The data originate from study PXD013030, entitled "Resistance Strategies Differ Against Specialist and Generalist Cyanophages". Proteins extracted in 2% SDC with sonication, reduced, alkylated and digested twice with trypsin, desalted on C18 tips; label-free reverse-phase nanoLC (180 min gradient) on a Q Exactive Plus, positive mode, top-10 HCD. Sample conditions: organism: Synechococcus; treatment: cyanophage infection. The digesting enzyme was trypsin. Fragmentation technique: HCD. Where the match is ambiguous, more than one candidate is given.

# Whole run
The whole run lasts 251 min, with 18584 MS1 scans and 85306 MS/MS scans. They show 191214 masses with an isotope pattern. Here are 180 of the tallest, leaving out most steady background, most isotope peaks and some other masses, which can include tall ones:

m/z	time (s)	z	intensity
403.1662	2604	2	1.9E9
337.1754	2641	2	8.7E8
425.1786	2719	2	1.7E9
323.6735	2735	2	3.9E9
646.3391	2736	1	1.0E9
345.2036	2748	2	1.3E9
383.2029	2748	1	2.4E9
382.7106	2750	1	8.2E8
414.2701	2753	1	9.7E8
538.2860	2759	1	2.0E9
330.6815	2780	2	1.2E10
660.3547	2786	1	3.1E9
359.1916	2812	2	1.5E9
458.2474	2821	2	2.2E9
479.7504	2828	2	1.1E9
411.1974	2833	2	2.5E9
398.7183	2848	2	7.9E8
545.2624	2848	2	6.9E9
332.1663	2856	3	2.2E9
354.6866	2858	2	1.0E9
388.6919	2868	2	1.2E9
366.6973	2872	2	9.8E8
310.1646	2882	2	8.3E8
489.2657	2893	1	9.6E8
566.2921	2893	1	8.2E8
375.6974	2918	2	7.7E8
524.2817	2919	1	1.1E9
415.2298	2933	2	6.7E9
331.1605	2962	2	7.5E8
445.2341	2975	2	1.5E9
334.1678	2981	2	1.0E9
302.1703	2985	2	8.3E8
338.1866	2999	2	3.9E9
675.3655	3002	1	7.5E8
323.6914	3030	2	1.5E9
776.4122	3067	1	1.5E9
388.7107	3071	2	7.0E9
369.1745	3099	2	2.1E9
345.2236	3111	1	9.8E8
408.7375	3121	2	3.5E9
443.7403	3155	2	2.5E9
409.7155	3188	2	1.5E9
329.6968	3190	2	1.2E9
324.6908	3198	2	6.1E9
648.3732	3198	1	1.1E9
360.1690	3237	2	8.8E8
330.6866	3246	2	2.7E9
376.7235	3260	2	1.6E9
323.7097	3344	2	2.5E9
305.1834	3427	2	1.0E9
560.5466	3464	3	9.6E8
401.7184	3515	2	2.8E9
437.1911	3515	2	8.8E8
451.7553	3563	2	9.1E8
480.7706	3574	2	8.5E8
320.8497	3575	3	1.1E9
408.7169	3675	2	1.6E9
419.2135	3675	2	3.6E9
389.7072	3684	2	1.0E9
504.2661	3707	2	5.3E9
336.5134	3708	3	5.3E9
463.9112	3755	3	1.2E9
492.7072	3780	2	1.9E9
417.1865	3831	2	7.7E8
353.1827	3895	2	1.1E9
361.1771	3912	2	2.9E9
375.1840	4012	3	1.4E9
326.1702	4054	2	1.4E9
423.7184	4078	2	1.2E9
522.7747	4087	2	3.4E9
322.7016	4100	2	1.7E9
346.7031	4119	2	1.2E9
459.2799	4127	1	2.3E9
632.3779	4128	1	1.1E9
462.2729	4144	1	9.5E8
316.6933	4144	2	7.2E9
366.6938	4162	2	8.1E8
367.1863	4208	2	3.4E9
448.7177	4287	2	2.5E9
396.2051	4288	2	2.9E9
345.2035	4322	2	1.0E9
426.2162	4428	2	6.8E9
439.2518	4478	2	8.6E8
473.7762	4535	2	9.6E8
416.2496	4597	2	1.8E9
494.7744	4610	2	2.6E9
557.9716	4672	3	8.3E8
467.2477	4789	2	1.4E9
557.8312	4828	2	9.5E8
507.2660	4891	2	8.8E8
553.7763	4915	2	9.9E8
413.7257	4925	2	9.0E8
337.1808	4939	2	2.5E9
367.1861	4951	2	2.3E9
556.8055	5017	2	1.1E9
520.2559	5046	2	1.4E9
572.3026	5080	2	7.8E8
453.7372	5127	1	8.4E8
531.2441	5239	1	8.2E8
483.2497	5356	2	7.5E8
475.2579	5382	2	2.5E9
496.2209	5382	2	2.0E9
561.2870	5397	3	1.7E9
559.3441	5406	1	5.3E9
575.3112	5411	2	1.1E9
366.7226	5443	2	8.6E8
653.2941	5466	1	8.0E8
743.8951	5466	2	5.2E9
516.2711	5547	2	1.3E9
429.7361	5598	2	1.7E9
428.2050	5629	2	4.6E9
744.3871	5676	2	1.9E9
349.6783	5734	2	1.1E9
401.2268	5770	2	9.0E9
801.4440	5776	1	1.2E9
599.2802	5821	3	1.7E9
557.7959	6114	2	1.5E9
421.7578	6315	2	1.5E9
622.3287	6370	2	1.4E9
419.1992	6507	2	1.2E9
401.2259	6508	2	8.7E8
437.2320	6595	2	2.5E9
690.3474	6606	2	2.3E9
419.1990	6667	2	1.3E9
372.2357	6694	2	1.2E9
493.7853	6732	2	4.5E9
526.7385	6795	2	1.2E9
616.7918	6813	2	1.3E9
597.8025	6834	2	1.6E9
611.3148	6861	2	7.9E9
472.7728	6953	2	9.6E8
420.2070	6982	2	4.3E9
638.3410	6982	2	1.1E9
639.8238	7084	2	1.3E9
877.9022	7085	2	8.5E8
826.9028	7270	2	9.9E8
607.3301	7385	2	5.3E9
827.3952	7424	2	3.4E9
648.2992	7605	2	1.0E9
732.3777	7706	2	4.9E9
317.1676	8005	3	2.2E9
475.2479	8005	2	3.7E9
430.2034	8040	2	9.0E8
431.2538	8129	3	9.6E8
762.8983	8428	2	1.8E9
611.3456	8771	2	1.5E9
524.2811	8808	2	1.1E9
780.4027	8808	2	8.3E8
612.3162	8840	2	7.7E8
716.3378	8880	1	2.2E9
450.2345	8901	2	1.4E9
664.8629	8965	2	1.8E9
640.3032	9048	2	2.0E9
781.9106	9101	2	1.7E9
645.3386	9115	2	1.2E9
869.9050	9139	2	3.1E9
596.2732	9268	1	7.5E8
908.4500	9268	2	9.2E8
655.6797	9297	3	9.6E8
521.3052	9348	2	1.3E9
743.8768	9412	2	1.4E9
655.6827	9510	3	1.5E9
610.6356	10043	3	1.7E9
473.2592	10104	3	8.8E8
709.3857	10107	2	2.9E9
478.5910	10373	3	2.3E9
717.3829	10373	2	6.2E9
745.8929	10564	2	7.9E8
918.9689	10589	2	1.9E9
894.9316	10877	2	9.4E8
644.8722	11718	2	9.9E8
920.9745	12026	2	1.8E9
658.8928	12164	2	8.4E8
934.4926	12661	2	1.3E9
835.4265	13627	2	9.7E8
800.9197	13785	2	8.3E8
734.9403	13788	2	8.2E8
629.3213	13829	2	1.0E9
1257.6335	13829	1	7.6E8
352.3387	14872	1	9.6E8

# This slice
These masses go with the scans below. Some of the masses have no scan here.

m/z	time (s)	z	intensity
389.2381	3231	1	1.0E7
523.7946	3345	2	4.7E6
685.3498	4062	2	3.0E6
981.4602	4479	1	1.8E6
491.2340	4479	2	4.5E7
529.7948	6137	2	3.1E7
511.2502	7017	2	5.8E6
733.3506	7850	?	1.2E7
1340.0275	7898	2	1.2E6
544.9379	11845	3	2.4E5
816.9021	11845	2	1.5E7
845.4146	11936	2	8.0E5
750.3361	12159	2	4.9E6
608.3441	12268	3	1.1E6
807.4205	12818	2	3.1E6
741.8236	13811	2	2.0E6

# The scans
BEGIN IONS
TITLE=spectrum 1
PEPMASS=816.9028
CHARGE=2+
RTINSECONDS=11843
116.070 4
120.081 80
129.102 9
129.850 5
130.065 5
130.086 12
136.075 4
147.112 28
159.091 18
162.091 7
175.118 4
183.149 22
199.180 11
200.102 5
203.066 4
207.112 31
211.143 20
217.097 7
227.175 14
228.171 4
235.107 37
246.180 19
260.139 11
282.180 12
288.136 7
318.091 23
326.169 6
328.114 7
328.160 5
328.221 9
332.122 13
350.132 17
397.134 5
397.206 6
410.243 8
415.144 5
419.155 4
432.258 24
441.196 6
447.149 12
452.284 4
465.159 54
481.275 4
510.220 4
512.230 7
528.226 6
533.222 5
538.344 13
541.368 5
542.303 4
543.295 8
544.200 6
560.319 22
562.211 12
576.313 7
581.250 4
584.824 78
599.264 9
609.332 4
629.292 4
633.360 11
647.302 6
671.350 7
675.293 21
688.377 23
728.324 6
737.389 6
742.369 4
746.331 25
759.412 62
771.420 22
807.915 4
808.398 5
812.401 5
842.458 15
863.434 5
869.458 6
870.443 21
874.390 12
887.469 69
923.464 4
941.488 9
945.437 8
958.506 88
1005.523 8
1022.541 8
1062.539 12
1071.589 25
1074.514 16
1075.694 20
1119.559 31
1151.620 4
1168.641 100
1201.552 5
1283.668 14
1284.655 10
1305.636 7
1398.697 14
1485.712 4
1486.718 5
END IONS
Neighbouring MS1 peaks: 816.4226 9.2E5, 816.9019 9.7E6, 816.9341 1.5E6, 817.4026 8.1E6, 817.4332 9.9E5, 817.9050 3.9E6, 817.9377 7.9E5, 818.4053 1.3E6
Candidates:
  FSDDPLAQAQQWVK (confidence 0.99)
Peak labels:
* 120.081 = immonium F
* 129.102 = y1-H2O
* 130.086 = y1-NH3
* 147.112 = y1
* 159.091 = immonium W
* 183.149 = internal PL-CO
* 200.102 = internal AQ
* 203.066 = internal SD
* 207.112 = a2
* 211.143 = internal PL
* 217.097 = b2-H2O
* 228.171 = y2-H2O
* 235.107 = b2
* 246.180 = y2
* 282.180 = internal PLA
* 318.091 = internal SDD
* 326.169 = internal DPL
* 328.114 = internal DDP
* 328.160 = internal QAQ
* 332.122 = b3-H2O
* 350.132 = b3
* 397.206 = internal DPLA
* 415.144 = internal SDDP
* 432.258 = y3
* 441.196 = internal DDPL
* 447.149 = b4-H2O
* 465.159 = b4
* 481.275 = internal PLAQA
* 542.303 = y4-H2O
* 543.295 = y4-NH3
* 544.200 = b5-H2O
* 560.319 = y4
* 562.211 = b5
* 576.313 = y10-NH3++
* 584.824 = y10++
* 609.332 = internal PLAQAQ
* 647.302 = a6
* 671.350 = y5-NH3
* 675.293 = b6
* 688.377 = y5
* 728.324 = b7-H2O
* 746.331 = b7
* 759.412 = y6
* 870.443 = y7-NH3
* 874.390 = b8
* 887.469 = y7
* 941.488 = y8-NH3
* 958.506 = y8
* 1071.589 = y9
* 1151.620 = y10-NH3
* 1168.641 = y10
* 1201.552 = b11
* 1283.668 = y11
* 1398.697 = y12

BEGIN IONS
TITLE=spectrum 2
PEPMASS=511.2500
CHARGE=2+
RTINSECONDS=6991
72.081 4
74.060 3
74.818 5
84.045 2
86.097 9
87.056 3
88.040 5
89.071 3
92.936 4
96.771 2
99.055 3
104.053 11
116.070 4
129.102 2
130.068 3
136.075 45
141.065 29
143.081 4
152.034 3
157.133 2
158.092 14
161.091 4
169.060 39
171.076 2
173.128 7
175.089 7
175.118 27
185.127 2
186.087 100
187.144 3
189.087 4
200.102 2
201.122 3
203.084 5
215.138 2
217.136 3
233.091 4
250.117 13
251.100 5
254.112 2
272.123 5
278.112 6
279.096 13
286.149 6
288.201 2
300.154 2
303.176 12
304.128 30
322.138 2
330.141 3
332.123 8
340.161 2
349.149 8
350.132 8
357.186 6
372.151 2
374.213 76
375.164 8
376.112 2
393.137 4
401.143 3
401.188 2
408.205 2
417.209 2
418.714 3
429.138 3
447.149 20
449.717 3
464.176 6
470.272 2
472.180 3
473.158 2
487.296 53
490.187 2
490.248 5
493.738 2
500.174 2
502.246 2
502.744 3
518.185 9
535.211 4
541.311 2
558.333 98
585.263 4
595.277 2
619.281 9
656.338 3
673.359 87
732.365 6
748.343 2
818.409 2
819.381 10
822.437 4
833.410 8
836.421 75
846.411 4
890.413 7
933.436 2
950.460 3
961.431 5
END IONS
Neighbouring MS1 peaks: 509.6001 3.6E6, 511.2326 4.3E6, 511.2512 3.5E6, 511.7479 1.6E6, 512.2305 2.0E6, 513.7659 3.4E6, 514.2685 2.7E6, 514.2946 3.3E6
Candidates: unknown

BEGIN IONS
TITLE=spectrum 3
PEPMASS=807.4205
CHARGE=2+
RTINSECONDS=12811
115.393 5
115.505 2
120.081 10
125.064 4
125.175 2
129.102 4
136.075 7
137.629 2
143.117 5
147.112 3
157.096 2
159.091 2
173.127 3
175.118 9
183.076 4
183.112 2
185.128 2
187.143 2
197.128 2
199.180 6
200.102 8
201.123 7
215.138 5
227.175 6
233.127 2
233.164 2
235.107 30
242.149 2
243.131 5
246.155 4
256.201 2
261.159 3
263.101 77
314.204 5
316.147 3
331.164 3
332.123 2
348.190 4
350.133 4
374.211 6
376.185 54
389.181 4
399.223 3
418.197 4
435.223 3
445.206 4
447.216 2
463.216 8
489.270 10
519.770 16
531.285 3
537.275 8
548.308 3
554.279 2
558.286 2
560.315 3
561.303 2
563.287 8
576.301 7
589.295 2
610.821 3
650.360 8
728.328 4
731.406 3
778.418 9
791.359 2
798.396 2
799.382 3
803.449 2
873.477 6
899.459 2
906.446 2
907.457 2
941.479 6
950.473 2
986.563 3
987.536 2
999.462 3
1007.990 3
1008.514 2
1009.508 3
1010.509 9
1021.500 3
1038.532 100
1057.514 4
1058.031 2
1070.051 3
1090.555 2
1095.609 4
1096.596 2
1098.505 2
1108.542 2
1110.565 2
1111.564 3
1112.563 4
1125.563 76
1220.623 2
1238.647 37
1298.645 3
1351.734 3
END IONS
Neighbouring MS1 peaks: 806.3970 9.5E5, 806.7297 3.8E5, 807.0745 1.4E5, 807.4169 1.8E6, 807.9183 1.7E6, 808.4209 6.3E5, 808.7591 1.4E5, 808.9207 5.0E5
Candidates:
  DFILSPYQLYQAR (confidence 0.99)
Peak labels:
* 120.081 = immonium F
* 136.075 = immonium Y
* 173.127 = internal LS-CO
* 175.118 = y1
* 183.112 = internal LS-H2O
* 199.180 = internal IL-CO
* 200.102 = internal QA
* 201.123 = internal LS
* 227.175 = internal IL
* 233.164 = internal FI-CO
* 235.107 = a2
* 242.149 = internal QL
* 246.155 = y2
* 261.159 = internal FI
* 263.101 = b2
* 314.204 = internal ILS
* 348.190 = a3
* 374.211 = y3
* 376.185 = b3
* 389.181 = internal PYQ
* 489.270 = b4
* 519.770 = y8++
* 537.275 = y4
* 548.308 = a5
* 554.279 = y9-H2O++
* 558.286 = b5-H2O
* 563.287 = y9++
* 576.301 = b5
* 610.821 = y10-H2O++
* 650.360 = y5
* 778.418 = y6
* 941.479 = y7
* 1021.500 = y8-NH3
* 1038.532 = y8
* 1108.542 = y9-NH3
* 1125.563 = y9
* 1238.647 = y10
* 1351.734 = y11

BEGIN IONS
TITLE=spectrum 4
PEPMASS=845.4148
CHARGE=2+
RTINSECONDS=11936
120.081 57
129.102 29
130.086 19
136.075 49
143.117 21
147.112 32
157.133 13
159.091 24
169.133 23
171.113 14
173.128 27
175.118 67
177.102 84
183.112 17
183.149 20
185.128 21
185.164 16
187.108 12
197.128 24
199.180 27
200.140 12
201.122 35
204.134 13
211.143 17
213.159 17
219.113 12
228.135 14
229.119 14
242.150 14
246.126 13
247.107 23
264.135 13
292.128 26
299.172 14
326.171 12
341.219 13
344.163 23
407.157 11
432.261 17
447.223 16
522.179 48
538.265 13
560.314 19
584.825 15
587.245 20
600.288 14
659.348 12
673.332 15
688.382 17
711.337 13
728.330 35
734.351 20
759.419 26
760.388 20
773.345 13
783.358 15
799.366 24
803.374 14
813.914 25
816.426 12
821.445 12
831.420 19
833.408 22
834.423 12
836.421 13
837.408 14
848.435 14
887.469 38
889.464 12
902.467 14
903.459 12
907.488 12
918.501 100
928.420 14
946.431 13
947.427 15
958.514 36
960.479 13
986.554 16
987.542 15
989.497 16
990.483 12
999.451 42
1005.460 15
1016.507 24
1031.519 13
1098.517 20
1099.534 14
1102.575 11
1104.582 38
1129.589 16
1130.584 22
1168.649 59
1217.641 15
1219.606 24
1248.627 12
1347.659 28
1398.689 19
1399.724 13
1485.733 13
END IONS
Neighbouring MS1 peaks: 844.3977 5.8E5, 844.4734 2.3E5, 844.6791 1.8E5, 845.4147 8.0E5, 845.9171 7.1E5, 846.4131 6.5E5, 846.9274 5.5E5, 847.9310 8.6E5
Against scan 1, this peptide measures about 57.02 Da heavier. Shared peaks include that scan's y4, y5, y6, y7, y8, y10, y10++ and y12. Moved by the same mass: that scan's b2 to 292.128, b3 to 407.157, b4 to 522.179.
Candidates:
  (+57.02)-FSDDPLAQAQQWVK (confidence 0.90)
Peak labels:
* 120.081 = immonium F
* 129.102 = y1-H2O
* 130.086 = y1-NH3
* 147.112 = y1
* 159.091 = immonium W
* 177.102 = a1
* 264.135 = a2
* 292.128 = b2
* 326.171 = internal DPL
* 407.157 = b3
* 432.261 = y3
* 522.179 = b4
* 560.314 = y4
* 584.825 = y10++
* 688.382 = y5
* 734.351 = y13-H2O++
* 759.419 = y6
* 836.421 = prec-H2O++
* 887.469 = y7
* 958.514 = y8
* 1168.649 = y10
* 1398.689 = y12
* 1485.733 = y13

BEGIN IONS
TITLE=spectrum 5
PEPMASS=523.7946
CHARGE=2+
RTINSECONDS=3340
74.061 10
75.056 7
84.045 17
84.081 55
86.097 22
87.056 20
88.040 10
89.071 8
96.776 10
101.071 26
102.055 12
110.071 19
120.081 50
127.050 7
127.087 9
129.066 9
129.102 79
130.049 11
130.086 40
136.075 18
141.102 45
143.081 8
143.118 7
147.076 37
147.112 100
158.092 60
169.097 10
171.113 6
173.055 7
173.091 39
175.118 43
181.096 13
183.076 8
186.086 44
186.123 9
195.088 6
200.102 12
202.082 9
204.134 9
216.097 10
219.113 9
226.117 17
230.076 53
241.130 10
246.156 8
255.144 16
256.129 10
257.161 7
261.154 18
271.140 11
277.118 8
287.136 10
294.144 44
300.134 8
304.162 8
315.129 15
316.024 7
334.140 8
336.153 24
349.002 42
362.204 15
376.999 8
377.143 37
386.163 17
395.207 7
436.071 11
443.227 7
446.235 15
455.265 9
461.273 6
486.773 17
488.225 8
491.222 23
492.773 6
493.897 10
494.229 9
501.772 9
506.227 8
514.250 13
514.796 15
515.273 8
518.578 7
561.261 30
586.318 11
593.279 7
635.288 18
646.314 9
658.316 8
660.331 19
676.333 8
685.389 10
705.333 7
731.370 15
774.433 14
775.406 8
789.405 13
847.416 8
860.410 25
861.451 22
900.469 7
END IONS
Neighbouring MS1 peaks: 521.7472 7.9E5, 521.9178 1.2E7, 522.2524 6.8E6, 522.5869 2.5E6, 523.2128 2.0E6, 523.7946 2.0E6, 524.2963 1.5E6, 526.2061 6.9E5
Candidates:
  K(+57.02)SLAEVTNK (confidence 0.80)
  (+57.02)-KSLAEVTNK (confidence 0.10)
Peak labels for the leading candidate:
* 74.061 = immonium T
* 84.045 = immonium E-H2O
* 84.081 = immonium K-NH3
* 86.097 = immonium L/I
* 87.056 = immonium N
* 102.055 = immonium E
* 129.102 = y1-H2O
* 130.086 = y1-NH3
* 147.112 = y1
* 255.144 = b2-H2O
* 256.129 = b2-NH3
* 261.154 = y2
* 362.204 = y3
* 461.273 = y4
* 514.796 = prec-H2O++
* 515.273 = prec-NH3++
* 586.318 = b5
* 685.389 = b6
* 774.433 = y7
* 861.451 = y8
* 900.469 = b8

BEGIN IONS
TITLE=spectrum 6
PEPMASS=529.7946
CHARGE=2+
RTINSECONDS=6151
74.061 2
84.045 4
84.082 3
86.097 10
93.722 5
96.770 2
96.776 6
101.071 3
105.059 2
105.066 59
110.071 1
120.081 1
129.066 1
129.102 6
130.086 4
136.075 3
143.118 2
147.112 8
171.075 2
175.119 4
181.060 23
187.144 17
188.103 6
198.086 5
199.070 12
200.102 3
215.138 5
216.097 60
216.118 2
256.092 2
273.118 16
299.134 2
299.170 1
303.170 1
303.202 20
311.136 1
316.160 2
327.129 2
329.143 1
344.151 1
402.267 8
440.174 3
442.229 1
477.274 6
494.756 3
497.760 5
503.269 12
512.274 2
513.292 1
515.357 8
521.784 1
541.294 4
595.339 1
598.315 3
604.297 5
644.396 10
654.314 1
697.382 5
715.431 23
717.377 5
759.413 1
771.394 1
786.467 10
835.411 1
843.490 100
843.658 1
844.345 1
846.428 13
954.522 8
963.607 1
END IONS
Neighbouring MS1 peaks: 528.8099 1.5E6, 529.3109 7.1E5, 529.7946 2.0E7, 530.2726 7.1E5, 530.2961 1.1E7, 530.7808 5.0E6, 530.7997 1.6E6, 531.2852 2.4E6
Candidates:
  SQGAAELVGVK (confidence 0.99)
Peak labels:
* 84.045 = immonium E-H2O
* 84.082 = immonium K-NH3
* 86.097 = immonium L/I
* 101.071 = immonium Q
* 129.066 = internal GA
* 129.102 = y1-H2O
* 130.086 = y1-NH3
* 147.112 = y1
* 188.103 = a2
* 198.086 = b2-H2O
* 199.070 = b2-NH3
* 200.102 = internal GAA
* 216.097 = b2
* 256.092 = b3-NH3
* 273.118 = b3
* 303.202 = y3
* 316.160 = a4
* 327.129 = b4-NH3
* 329.143 = internal GAAE
* 344.151 = b4
* 402.267 = y4
* 477.274 = y10-H2O++
* 515.357 = y5
* 644.396 = y6
* 715.431 = y7
* 786.467 = y8
* 843.490 = y9
* 954.522 = y10-NH3

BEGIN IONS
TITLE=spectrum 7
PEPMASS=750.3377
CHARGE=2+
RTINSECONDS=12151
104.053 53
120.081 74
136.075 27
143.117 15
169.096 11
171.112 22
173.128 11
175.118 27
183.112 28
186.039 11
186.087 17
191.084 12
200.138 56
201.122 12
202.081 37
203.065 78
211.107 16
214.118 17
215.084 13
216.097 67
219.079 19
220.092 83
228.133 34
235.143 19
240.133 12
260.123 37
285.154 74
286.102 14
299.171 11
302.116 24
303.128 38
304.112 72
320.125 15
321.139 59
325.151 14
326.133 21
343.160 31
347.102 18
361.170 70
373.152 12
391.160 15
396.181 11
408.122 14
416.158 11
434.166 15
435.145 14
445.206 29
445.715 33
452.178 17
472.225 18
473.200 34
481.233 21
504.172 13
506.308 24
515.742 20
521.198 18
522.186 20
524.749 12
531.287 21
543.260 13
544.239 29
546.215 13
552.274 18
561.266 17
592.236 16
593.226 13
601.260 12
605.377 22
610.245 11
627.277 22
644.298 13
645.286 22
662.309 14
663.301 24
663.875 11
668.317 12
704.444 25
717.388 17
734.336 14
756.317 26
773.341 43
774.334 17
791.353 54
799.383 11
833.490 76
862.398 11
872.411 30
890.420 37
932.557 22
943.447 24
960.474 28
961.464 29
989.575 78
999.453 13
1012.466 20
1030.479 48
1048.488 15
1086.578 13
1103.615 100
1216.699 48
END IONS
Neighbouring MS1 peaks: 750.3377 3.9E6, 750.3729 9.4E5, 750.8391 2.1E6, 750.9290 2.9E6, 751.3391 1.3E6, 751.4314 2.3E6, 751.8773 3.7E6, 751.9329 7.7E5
Candidates:
  QVDFATEVASMTNS (confidence 0.99)
Peak labels:
* 104.053 = immonium M
* 120.081 = immonium F
* 143.117 = internal VA-CO
* 171.112 = internal VA
* 191.084 = internal SM-CO
* 200.138 = a2
* 202.081 = y2-H2O
* 203.065 = y2-NH3
* 211.107 = b2-NH3
* 216.097 = internal TN
* 219.079 = internal SM
* 220.092 = y2
* 228.133 = b2
* 302.116 = internal SMT-H2O
* 303.128 = y3-H2O
* 304.112 = y3-NH3
* 320.125 = internal SMT
* 321.139 = y3
* 325.151 = b3-H2O
* 326.133 = b3-NH3
* 343.160 = b3
* 391.160 = internal ASMT
* 434.166 = y4-H2O
* 452.178 = y4
* 473.200 = b4-NH3
* 521.198 = y5-H2O
* 522.186 = y5-NH3
* 544.239 = b5-NH3
* 561.266 = b5
* 592.236 = y6-H2O
* 593.226 = y6-NH3
* 610.245 = y6
* 644.298 = b6-H2O
* 645.286 = b6-NH3
* 662.309 = b6
* 773.341 = b7-H2O
* 791.353 = b7
* 872.411 = b8-H2O
* 890.420 = b8
* 943.447 = b9-H2O
* 961.464 = b9
* 1030.479 = b10-H2O
* 1048.488 = b10

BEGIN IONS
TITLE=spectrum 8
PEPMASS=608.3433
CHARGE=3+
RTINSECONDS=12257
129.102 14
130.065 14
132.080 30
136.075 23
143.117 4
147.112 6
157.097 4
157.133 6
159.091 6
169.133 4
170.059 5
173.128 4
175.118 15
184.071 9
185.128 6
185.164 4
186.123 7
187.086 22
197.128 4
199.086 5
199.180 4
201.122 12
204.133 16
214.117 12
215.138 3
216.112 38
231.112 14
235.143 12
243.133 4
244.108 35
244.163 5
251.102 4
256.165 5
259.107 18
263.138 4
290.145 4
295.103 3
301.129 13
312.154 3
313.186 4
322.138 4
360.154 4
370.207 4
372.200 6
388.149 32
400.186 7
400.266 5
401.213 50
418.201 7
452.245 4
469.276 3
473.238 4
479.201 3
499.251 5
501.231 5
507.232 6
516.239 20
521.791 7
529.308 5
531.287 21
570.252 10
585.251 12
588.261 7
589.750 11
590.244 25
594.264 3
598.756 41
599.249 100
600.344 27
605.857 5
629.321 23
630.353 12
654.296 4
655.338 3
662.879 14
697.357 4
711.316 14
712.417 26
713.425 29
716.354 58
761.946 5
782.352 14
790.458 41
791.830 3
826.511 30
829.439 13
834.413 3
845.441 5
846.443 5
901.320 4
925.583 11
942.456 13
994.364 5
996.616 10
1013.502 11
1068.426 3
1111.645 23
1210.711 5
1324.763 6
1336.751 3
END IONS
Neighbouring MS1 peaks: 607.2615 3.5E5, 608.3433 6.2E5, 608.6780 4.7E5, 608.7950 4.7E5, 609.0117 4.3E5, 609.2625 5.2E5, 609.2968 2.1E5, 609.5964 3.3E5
Candidates:
  GWGVVNVDAVLIAERPK (confidence 0.99)
Peak labels:
* 129.102 = y1-H2O
* 147.112 = y1
* 159.091 = immonium W
* 216.112 = a2
* 244.108 = b2
* 244.163 = y2
* 256.165 = internal GVV
* 301.129 = b3
* 313.186 = internal VVN
* 370.207 = internal GVVN
* 400.266 = y3
* 529.308 = y4
* 600.344 = y5
* 605.857 = y11++
* 662.879 = y12++
* 712.417 = y13++
* 713.425 = y6
* 761.946 = y14++
* 790.458 = y15++
* 826.511 = y7
* 925.583 = y8
* 996.616 = y9
* 1111.645 = y10
* 1210.711 = y11
* 1324.763 = y12

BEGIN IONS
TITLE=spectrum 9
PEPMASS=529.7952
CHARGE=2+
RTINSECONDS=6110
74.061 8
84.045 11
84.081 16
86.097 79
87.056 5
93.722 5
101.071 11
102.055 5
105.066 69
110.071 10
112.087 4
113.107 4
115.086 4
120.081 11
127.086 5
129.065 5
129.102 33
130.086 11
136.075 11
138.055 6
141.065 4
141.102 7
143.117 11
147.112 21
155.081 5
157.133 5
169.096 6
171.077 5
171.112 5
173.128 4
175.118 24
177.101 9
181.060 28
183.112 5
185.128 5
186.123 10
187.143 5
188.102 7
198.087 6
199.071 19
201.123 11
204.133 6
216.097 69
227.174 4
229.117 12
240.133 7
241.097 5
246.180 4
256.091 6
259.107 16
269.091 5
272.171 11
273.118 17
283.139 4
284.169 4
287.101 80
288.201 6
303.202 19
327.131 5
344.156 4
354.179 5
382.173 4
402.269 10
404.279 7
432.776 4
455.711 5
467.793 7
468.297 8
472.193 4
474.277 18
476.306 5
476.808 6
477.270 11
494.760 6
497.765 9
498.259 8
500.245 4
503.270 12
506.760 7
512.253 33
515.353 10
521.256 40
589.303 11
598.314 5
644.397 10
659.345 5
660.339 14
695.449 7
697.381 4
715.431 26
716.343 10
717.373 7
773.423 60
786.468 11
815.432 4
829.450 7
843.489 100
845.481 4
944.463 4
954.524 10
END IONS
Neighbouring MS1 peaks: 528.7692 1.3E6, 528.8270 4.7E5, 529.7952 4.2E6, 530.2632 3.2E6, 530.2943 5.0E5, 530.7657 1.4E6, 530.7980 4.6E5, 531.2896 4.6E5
The same precursor as scan 6. Shared peaks include scan 6's y1, y3, y4, y5, y6, y7, y8 and y9.
Candidates:
  SQGAAELVGVK (confidence 0.99)
Peak labels:
* 84.045 = immonium E-H2O
* 84.081 = immonium K-NH3
* 86.097 = immonium L/I
* 101.071 = immonium Q
* 102.055 = immonium E
* 129.102 = y1-H2O
* 130.086 = y1-NH3
* 147.112 = y1
* 188.102 = a2
* 198.087 = b2-H2O
* 199.071 = b2-NH3
* 216.097 = b2
* 246.180 = y2
* 256.091 = b3-NH3
* 273.118 = b3
* 303.202 = y3
* 327.131 = b4-NH3
* 344.156 = b4
* 402.269 = y4
* 477.270 = y10-H2O++
* 515.353 = y5
* 644.397 = y6
* 715.431 = y7
* 786.468 = y8
* 843.489 = y9
* 954.524 = y10-NH3

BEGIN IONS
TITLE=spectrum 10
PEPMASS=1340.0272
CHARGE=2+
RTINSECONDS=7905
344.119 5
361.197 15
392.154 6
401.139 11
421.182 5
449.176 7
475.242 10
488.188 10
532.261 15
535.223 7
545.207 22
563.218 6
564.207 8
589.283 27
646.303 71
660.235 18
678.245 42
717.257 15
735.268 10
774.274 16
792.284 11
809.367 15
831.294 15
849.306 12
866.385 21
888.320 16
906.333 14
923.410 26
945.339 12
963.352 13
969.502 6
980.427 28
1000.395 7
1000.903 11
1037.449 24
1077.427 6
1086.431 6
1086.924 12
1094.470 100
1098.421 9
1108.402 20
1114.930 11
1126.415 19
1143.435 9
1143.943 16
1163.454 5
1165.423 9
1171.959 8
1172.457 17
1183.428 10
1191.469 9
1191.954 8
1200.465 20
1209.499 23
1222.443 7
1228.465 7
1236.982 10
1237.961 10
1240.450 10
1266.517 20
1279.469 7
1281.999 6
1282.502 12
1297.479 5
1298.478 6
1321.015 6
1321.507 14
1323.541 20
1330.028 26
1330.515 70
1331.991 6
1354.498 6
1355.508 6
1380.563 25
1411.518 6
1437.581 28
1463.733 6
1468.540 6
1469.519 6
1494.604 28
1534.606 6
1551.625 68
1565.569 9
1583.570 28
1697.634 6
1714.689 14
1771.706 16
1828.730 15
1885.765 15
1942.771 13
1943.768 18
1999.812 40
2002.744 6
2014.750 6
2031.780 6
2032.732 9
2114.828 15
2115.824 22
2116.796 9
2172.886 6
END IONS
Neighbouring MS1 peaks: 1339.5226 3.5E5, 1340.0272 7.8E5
Candidates: no reliable match

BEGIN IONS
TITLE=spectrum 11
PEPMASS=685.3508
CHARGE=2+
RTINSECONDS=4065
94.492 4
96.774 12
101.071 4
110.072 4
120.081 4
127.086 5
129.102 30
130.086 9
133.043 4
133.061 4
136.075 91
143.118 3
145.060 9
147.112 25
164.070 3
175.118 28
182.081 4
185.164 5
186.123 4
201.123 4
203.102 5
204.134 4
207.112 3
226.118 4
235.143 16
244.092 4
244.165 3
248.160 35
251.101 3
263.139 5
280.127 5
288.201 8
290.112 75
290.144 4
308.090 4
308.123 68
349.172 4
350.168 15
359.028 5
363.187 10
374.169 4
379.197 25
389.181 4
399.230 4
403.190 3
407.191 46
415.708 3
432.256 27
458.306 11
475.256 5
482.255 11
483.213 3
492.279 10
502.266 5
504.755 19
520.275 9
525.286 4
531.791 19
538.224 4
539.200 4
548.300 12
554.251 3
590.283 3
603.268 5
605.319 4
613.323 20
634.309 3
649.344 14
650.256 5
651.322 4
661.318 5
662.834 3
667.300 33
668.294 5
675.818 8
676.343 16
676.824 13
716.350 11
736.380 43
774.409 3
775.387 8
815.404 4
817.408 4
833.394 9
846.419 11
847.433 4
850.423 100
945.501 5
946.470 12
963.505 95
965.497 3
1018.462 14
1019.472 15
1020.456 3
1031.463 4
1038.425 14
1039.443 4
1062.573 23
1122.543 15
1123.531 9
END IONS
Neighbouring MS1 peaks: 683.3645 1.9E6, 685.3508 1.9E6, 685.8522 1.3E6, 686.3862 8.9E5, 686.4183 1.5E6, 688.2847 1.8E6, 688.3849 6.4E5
Candidates:
  GSYVLNSTK(+57.02)DTK (confidence 0.75)
  another sequence or form (confidence 0.25)
Peak labels:
* 129.102 = y1-H2O
* 130.086 = y1-NH3
* 136.075 = immonium Y
* 145.060 = b2
* 147.112 = y1
* 235.143 = internal YV-CO
* 248.160 = y2
* 251.101 = internal SY
* 263.139 = internal YV
* 280.127 = a3
* 290.112 = b3-H2O
* 308.123 = b3
* 350.168 = internal SYV
* 363.187 = y3
* 379.197 = a4
* 389.181 = b4-H2O
* 407.191 = b4
* 482.255 = y8++
* 492.279 = a5
* 502.266 = b5-H2O
* 520.275 = b5
* 531.791 = y9++
* 548.300 = y4
* 613.323 = y10++
* 649.344 = y5
* 676.343 = prec-H2O++
* 736.380 = y6
* 833.394 = y7-NH3
* 850.423 = y7
* 945.501 = y8-H2O
* 946.470 = y8-NH3
* 963.505 = y8
* 1062.573 = y9
* 1122.543 = b10

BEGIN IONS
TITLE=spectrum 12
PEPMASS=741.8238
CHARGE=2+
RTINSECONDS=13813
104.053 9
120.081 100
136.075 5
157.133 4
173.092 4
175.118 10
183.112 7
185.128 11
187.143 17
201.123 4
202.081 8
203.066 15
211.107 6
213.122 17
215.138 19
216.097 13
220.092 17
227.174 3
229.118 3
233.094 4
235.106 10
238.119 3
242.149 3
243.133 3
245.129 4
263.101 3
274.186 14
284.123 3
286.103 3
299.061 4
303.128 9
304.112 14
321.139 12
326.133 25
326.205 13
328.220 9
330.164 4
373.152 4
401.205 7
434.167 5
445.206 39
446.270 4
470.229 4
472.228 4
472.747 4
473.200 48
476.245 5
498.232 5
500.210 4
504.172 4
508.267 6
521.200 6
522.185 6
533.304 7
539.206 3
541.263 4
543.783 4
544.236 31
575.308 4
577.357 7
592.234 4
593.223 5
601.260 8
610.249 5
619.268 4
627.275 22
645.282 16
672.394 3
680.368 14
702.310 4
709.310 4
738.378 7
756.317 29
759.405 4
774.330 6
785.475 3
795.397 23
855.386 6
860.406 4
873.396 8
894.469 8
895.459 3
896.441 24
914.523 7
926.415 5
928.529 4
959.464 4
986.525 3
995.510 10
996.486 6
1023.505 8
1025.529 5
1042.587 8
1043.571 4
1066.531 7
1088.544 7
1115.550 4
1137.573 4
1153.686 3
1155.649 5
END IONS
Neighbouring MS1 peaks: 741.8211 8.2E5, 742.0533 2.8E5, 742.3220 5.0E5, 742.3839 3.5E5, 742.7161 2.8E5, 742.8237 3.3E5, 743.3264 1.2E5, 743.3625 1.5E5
Against scan 7, this peptide measures about 17.03 Da lighter. The peaks in common include that scan's y2, y3 and y6. Shifted by that mass: that scan's b2 to 211.107, b3 to 326.133, b5 to 544.236, b6 to 645.282, b7 to 774.330.
Candidates:
  (-17.03)-QVDFATEVASMTNS (confidence 0.99)
Peak labels:
* 104.053 = immonium M
* 120.081 = immonium F
* 173.092 = internal AT
* 183.112 = a2
* 201.123 = internal EV-CO
* 202.081 = y2-H2O
* 203.066 = y2-NH3
* 211.107 = b2
* 216.097 = internal TN
* 220.092 = y2
* 229.118 = internal EV
* 233.094 = internal MT
* 235.106 = internal DF-CO
* 263.101 = internal DF
* 303.128 = y3-H2O
* 304.112 = y3-NH3
* 321.139 = y3
* 326.133 = b3
* 330.164 = internal TEV
* 434.167 = y4-H2O
* 445.206 = a4
* 473.200 = b4
* 521.200 = y5-H2O
* 522.185 = y5-NH3
* 539.206 = y5
* 544.236 = b5
* 592.234 = y6-H2O
* 593.223 = y6-NH3
* 610.249 = y6
* 627.275 = b6-H2O
* 645.282 = b6
* 709.310 = y7
* 756.317 = b7-H2O
* 774.330 = b7
* 855.386 = b8-H2O
* 873.396 = b8
* 926.415 = b9-H2O
Further peaks fit a co-eluting peptide: TLLMSPAMVAAAAVTGYVSDVR [z=3] - y1 175.118, b2 215.138, y2 274.186, b3 328.220, y4 476.245, y5 575.308, y6 738.378, y7 795.397, y8 896.441, y9 995.510

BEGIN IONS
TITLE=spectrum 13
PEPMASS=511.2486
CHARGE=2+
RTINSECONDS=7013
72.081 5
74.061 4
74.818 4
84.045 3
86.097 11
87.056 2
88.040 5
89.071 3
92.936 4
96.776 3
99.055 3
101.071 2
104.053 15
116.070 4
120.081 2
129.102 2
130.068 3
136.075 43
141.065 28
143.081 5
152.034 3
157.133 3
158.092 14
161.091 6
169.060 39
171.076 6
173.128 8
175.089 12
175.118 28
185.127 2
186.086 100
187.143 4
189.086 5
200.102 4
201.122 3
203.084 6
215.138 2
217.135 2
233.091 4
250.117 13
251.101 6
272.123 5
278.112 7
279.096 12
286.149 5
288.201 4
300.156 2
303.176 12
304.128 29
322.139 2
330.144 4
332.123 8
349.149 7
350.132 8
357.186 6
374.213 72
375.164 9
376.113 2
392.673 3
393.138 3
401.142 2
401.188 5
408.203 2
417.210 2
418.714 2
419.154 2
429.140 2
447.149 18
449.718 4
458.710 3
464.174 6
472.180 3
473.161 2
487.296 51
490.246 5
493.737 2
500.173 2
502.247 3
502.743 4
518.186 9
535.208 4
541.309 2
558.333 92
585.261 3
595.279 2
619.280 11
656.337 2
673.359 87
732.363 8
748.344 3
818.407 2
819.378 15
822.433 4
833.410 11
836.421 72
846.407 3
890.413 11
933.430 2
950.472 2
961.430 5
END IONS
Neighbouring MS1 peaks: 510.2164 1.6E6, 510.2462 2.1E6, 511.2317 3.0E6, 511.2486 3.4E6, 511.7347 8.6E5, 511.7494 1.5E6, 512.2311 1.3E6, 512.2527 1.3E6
Candidates: no reliable match

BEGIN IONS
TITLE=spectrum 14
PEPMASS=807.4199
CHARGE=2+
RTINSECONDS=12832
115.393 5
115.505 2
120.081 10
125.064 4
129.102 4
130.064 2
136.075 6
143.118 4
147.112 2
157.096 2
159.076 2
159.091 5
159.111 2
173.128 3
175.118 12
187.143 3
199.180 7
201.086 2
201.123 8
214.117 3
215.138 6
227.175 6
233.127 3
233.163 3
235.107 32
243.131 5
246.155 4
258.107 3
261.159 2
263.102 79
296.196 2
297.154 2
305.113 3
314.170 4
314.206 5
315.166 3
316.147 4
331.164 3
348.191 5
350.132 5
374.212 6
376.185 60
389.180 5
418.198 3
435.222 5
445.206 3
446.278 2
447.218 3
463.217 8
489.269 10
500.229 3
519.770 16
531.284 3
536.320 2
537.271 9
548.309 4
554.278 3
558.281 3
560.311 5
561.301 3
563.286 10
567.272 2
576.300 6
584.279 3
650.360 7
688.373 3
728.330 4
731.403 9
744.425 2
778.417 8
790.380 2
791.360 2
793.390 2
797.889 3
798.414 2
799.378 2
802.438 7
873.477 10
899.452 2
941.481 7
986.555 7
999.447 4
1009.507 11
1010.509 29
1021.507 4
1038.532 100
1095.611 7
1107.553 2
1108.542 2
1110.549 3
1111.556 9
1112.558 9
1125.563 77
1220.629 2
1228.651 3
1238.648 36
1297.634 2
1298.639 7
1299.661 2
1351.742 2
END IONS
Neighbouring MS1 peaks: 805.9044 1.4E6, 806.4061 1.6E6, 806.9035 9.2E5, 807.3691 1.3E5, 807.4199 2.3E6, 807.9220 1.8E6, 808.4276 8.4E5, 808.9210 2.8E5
Same precursor as scan 3 and at about the same time. Recurring here: scan 3's y6, y7, y8, y8++, y9, y9++, y10 and y11.
Candidates:
  DFILSPYQLYQAR (confidence 0.99)
Peak labels:
* 120.081 = immonium F
* 136.075 = immonium Y
* 173.128 = internal LS-CO
* 175.118 = y1
* 199.180 = internal IL-CO
* 201.123 = internal LS
* 227.175 = internal IL
* 233.163 = internal FI-CO
* 235.107 = a2
* 246.155 = y2
* 261.159 = internal FI
* 263.102 = b2
* 296.196 = internal ILS-H2O
* 314.206 = internal ILS
* 348.191 = a3
* 374.212 = y3
* 376.185 = b3
* 389.180 = internal PYQ
* 489.269 = b4
* 519.770 = y8++
* 537.271 = y4
* 548.309 = a5
* 554.278 = y9-H2O++
* 563.286 = y9++
* 576.300 = b5
* 650.360 = y5
* 778.417 = y6
* 793.390 = internal PYQLYQ
* 798.414 = prec-H2O++
* 941.481 = y7
* 1021.507 = y8-NH3
* 1038.532 = y8
* 1107.553 = y9-H2O
* 1108.542 = y9-NH3
* 1125.563 = y9
* 1220.629 = y10-H2O
* 1238.648 = y10
* 1351.742 = y11

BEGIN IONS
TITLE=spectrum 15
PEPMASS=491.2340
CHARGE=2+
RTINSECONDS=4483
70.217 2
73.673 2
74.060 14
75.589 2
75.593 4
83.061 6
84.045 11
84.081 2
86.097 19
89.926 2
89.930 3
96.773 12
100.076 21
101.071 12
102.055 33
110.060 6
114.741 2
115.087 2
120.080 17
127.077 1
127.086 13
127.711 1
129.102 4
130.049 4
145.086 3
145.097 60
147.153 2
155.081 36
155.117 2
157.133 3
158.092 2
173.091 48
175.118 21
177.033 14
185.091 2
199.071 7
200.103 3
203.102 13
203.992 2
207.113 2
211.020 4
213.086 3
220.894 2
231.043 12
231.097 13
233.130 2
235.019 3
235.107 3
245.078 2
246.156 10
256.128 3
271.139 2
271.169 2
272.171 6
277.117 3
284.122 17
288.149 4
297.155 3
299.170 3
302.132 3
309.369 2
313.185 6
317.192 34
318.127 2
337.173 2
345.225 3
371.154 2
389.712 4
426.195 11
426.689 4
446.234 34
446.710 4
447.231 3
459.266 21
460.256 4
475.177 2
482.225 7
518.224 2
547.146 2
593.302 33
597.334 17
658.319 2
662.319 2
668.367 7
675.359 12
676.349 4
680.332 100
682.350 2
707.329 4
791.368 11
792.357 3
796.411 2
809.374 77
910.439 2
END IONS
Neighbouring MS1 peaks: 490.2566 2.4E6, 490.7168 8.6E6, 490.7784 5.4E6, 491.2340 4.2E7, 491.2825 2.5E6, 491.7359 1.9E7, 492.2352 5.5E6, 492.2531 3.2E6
Candidates:
  ATESFEAAR (confidence 0.99)
Peak labels:
* 74.060 = immonium T
* 84.045 = immonium E-H2O
* 102.055 = immonium E
* 120.080 = immonium F
* 145.097 = a2
* 155.081 = b2-H2O
* 158.092 = y1-NH3
* 173.091 = b2
* 175.118 = y1
* 203.102 = internal TE-CO
* 207.113 = internal SF-CO
* 213.086 = internal TE-H2O
* 231.097 = internal TE
* 235.107 = internal SF
* 246.156 = y2
* 277.117 = internal FE
* 284.122 = b3-H2O
* 288.149 = y5-H2O++
* 297.155 = y5++
* 302.132 = b3
* 317.192 = y3
* 318.127 = internal TES
* 371.154 = b4-H2O
* 446.234 = y4
* 446.710 = y8-H2O++
* 482.225 = prec-H2O++
* 518.224 = b5-H2O
* 593.302 = y5
* 662.319 = y6-H2O
* 680.332 = y6
* 791.368 = y7-H2O
* 792.357 = y7-NH3
* 809.374 = y7

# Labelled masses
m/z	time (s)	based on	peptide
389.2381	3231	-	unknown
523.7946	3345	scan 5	K(+57.02)SLAEVTNK (site uncertain)
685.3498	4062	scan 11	GSYVLNSTK(+57.02)DTK (uncertain)
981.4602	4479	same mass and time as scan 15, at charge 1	ATESFEAAR
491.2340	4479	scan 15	ATESFEAAR
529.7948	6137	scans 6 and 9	SQGAAELVGVK
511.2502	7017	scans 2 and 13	unknown
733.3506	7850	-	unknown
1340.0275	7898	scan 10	unknown
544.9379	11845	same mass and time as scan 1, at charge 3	FSDDPLAQAQQWVK
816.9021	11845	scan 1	FSDDPLAQAQQWVK
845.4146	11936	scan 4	(+57.02)-FSDDPLAQAQQWVK
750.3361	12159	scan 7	QVDFATEVASMTNS
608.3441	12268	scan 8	GWGVVNVDAVLIAERPK
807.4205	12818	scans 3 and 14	DFILSPYQLYQAR
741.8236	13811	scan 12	(-17.03)-QVDFATEVASMTNS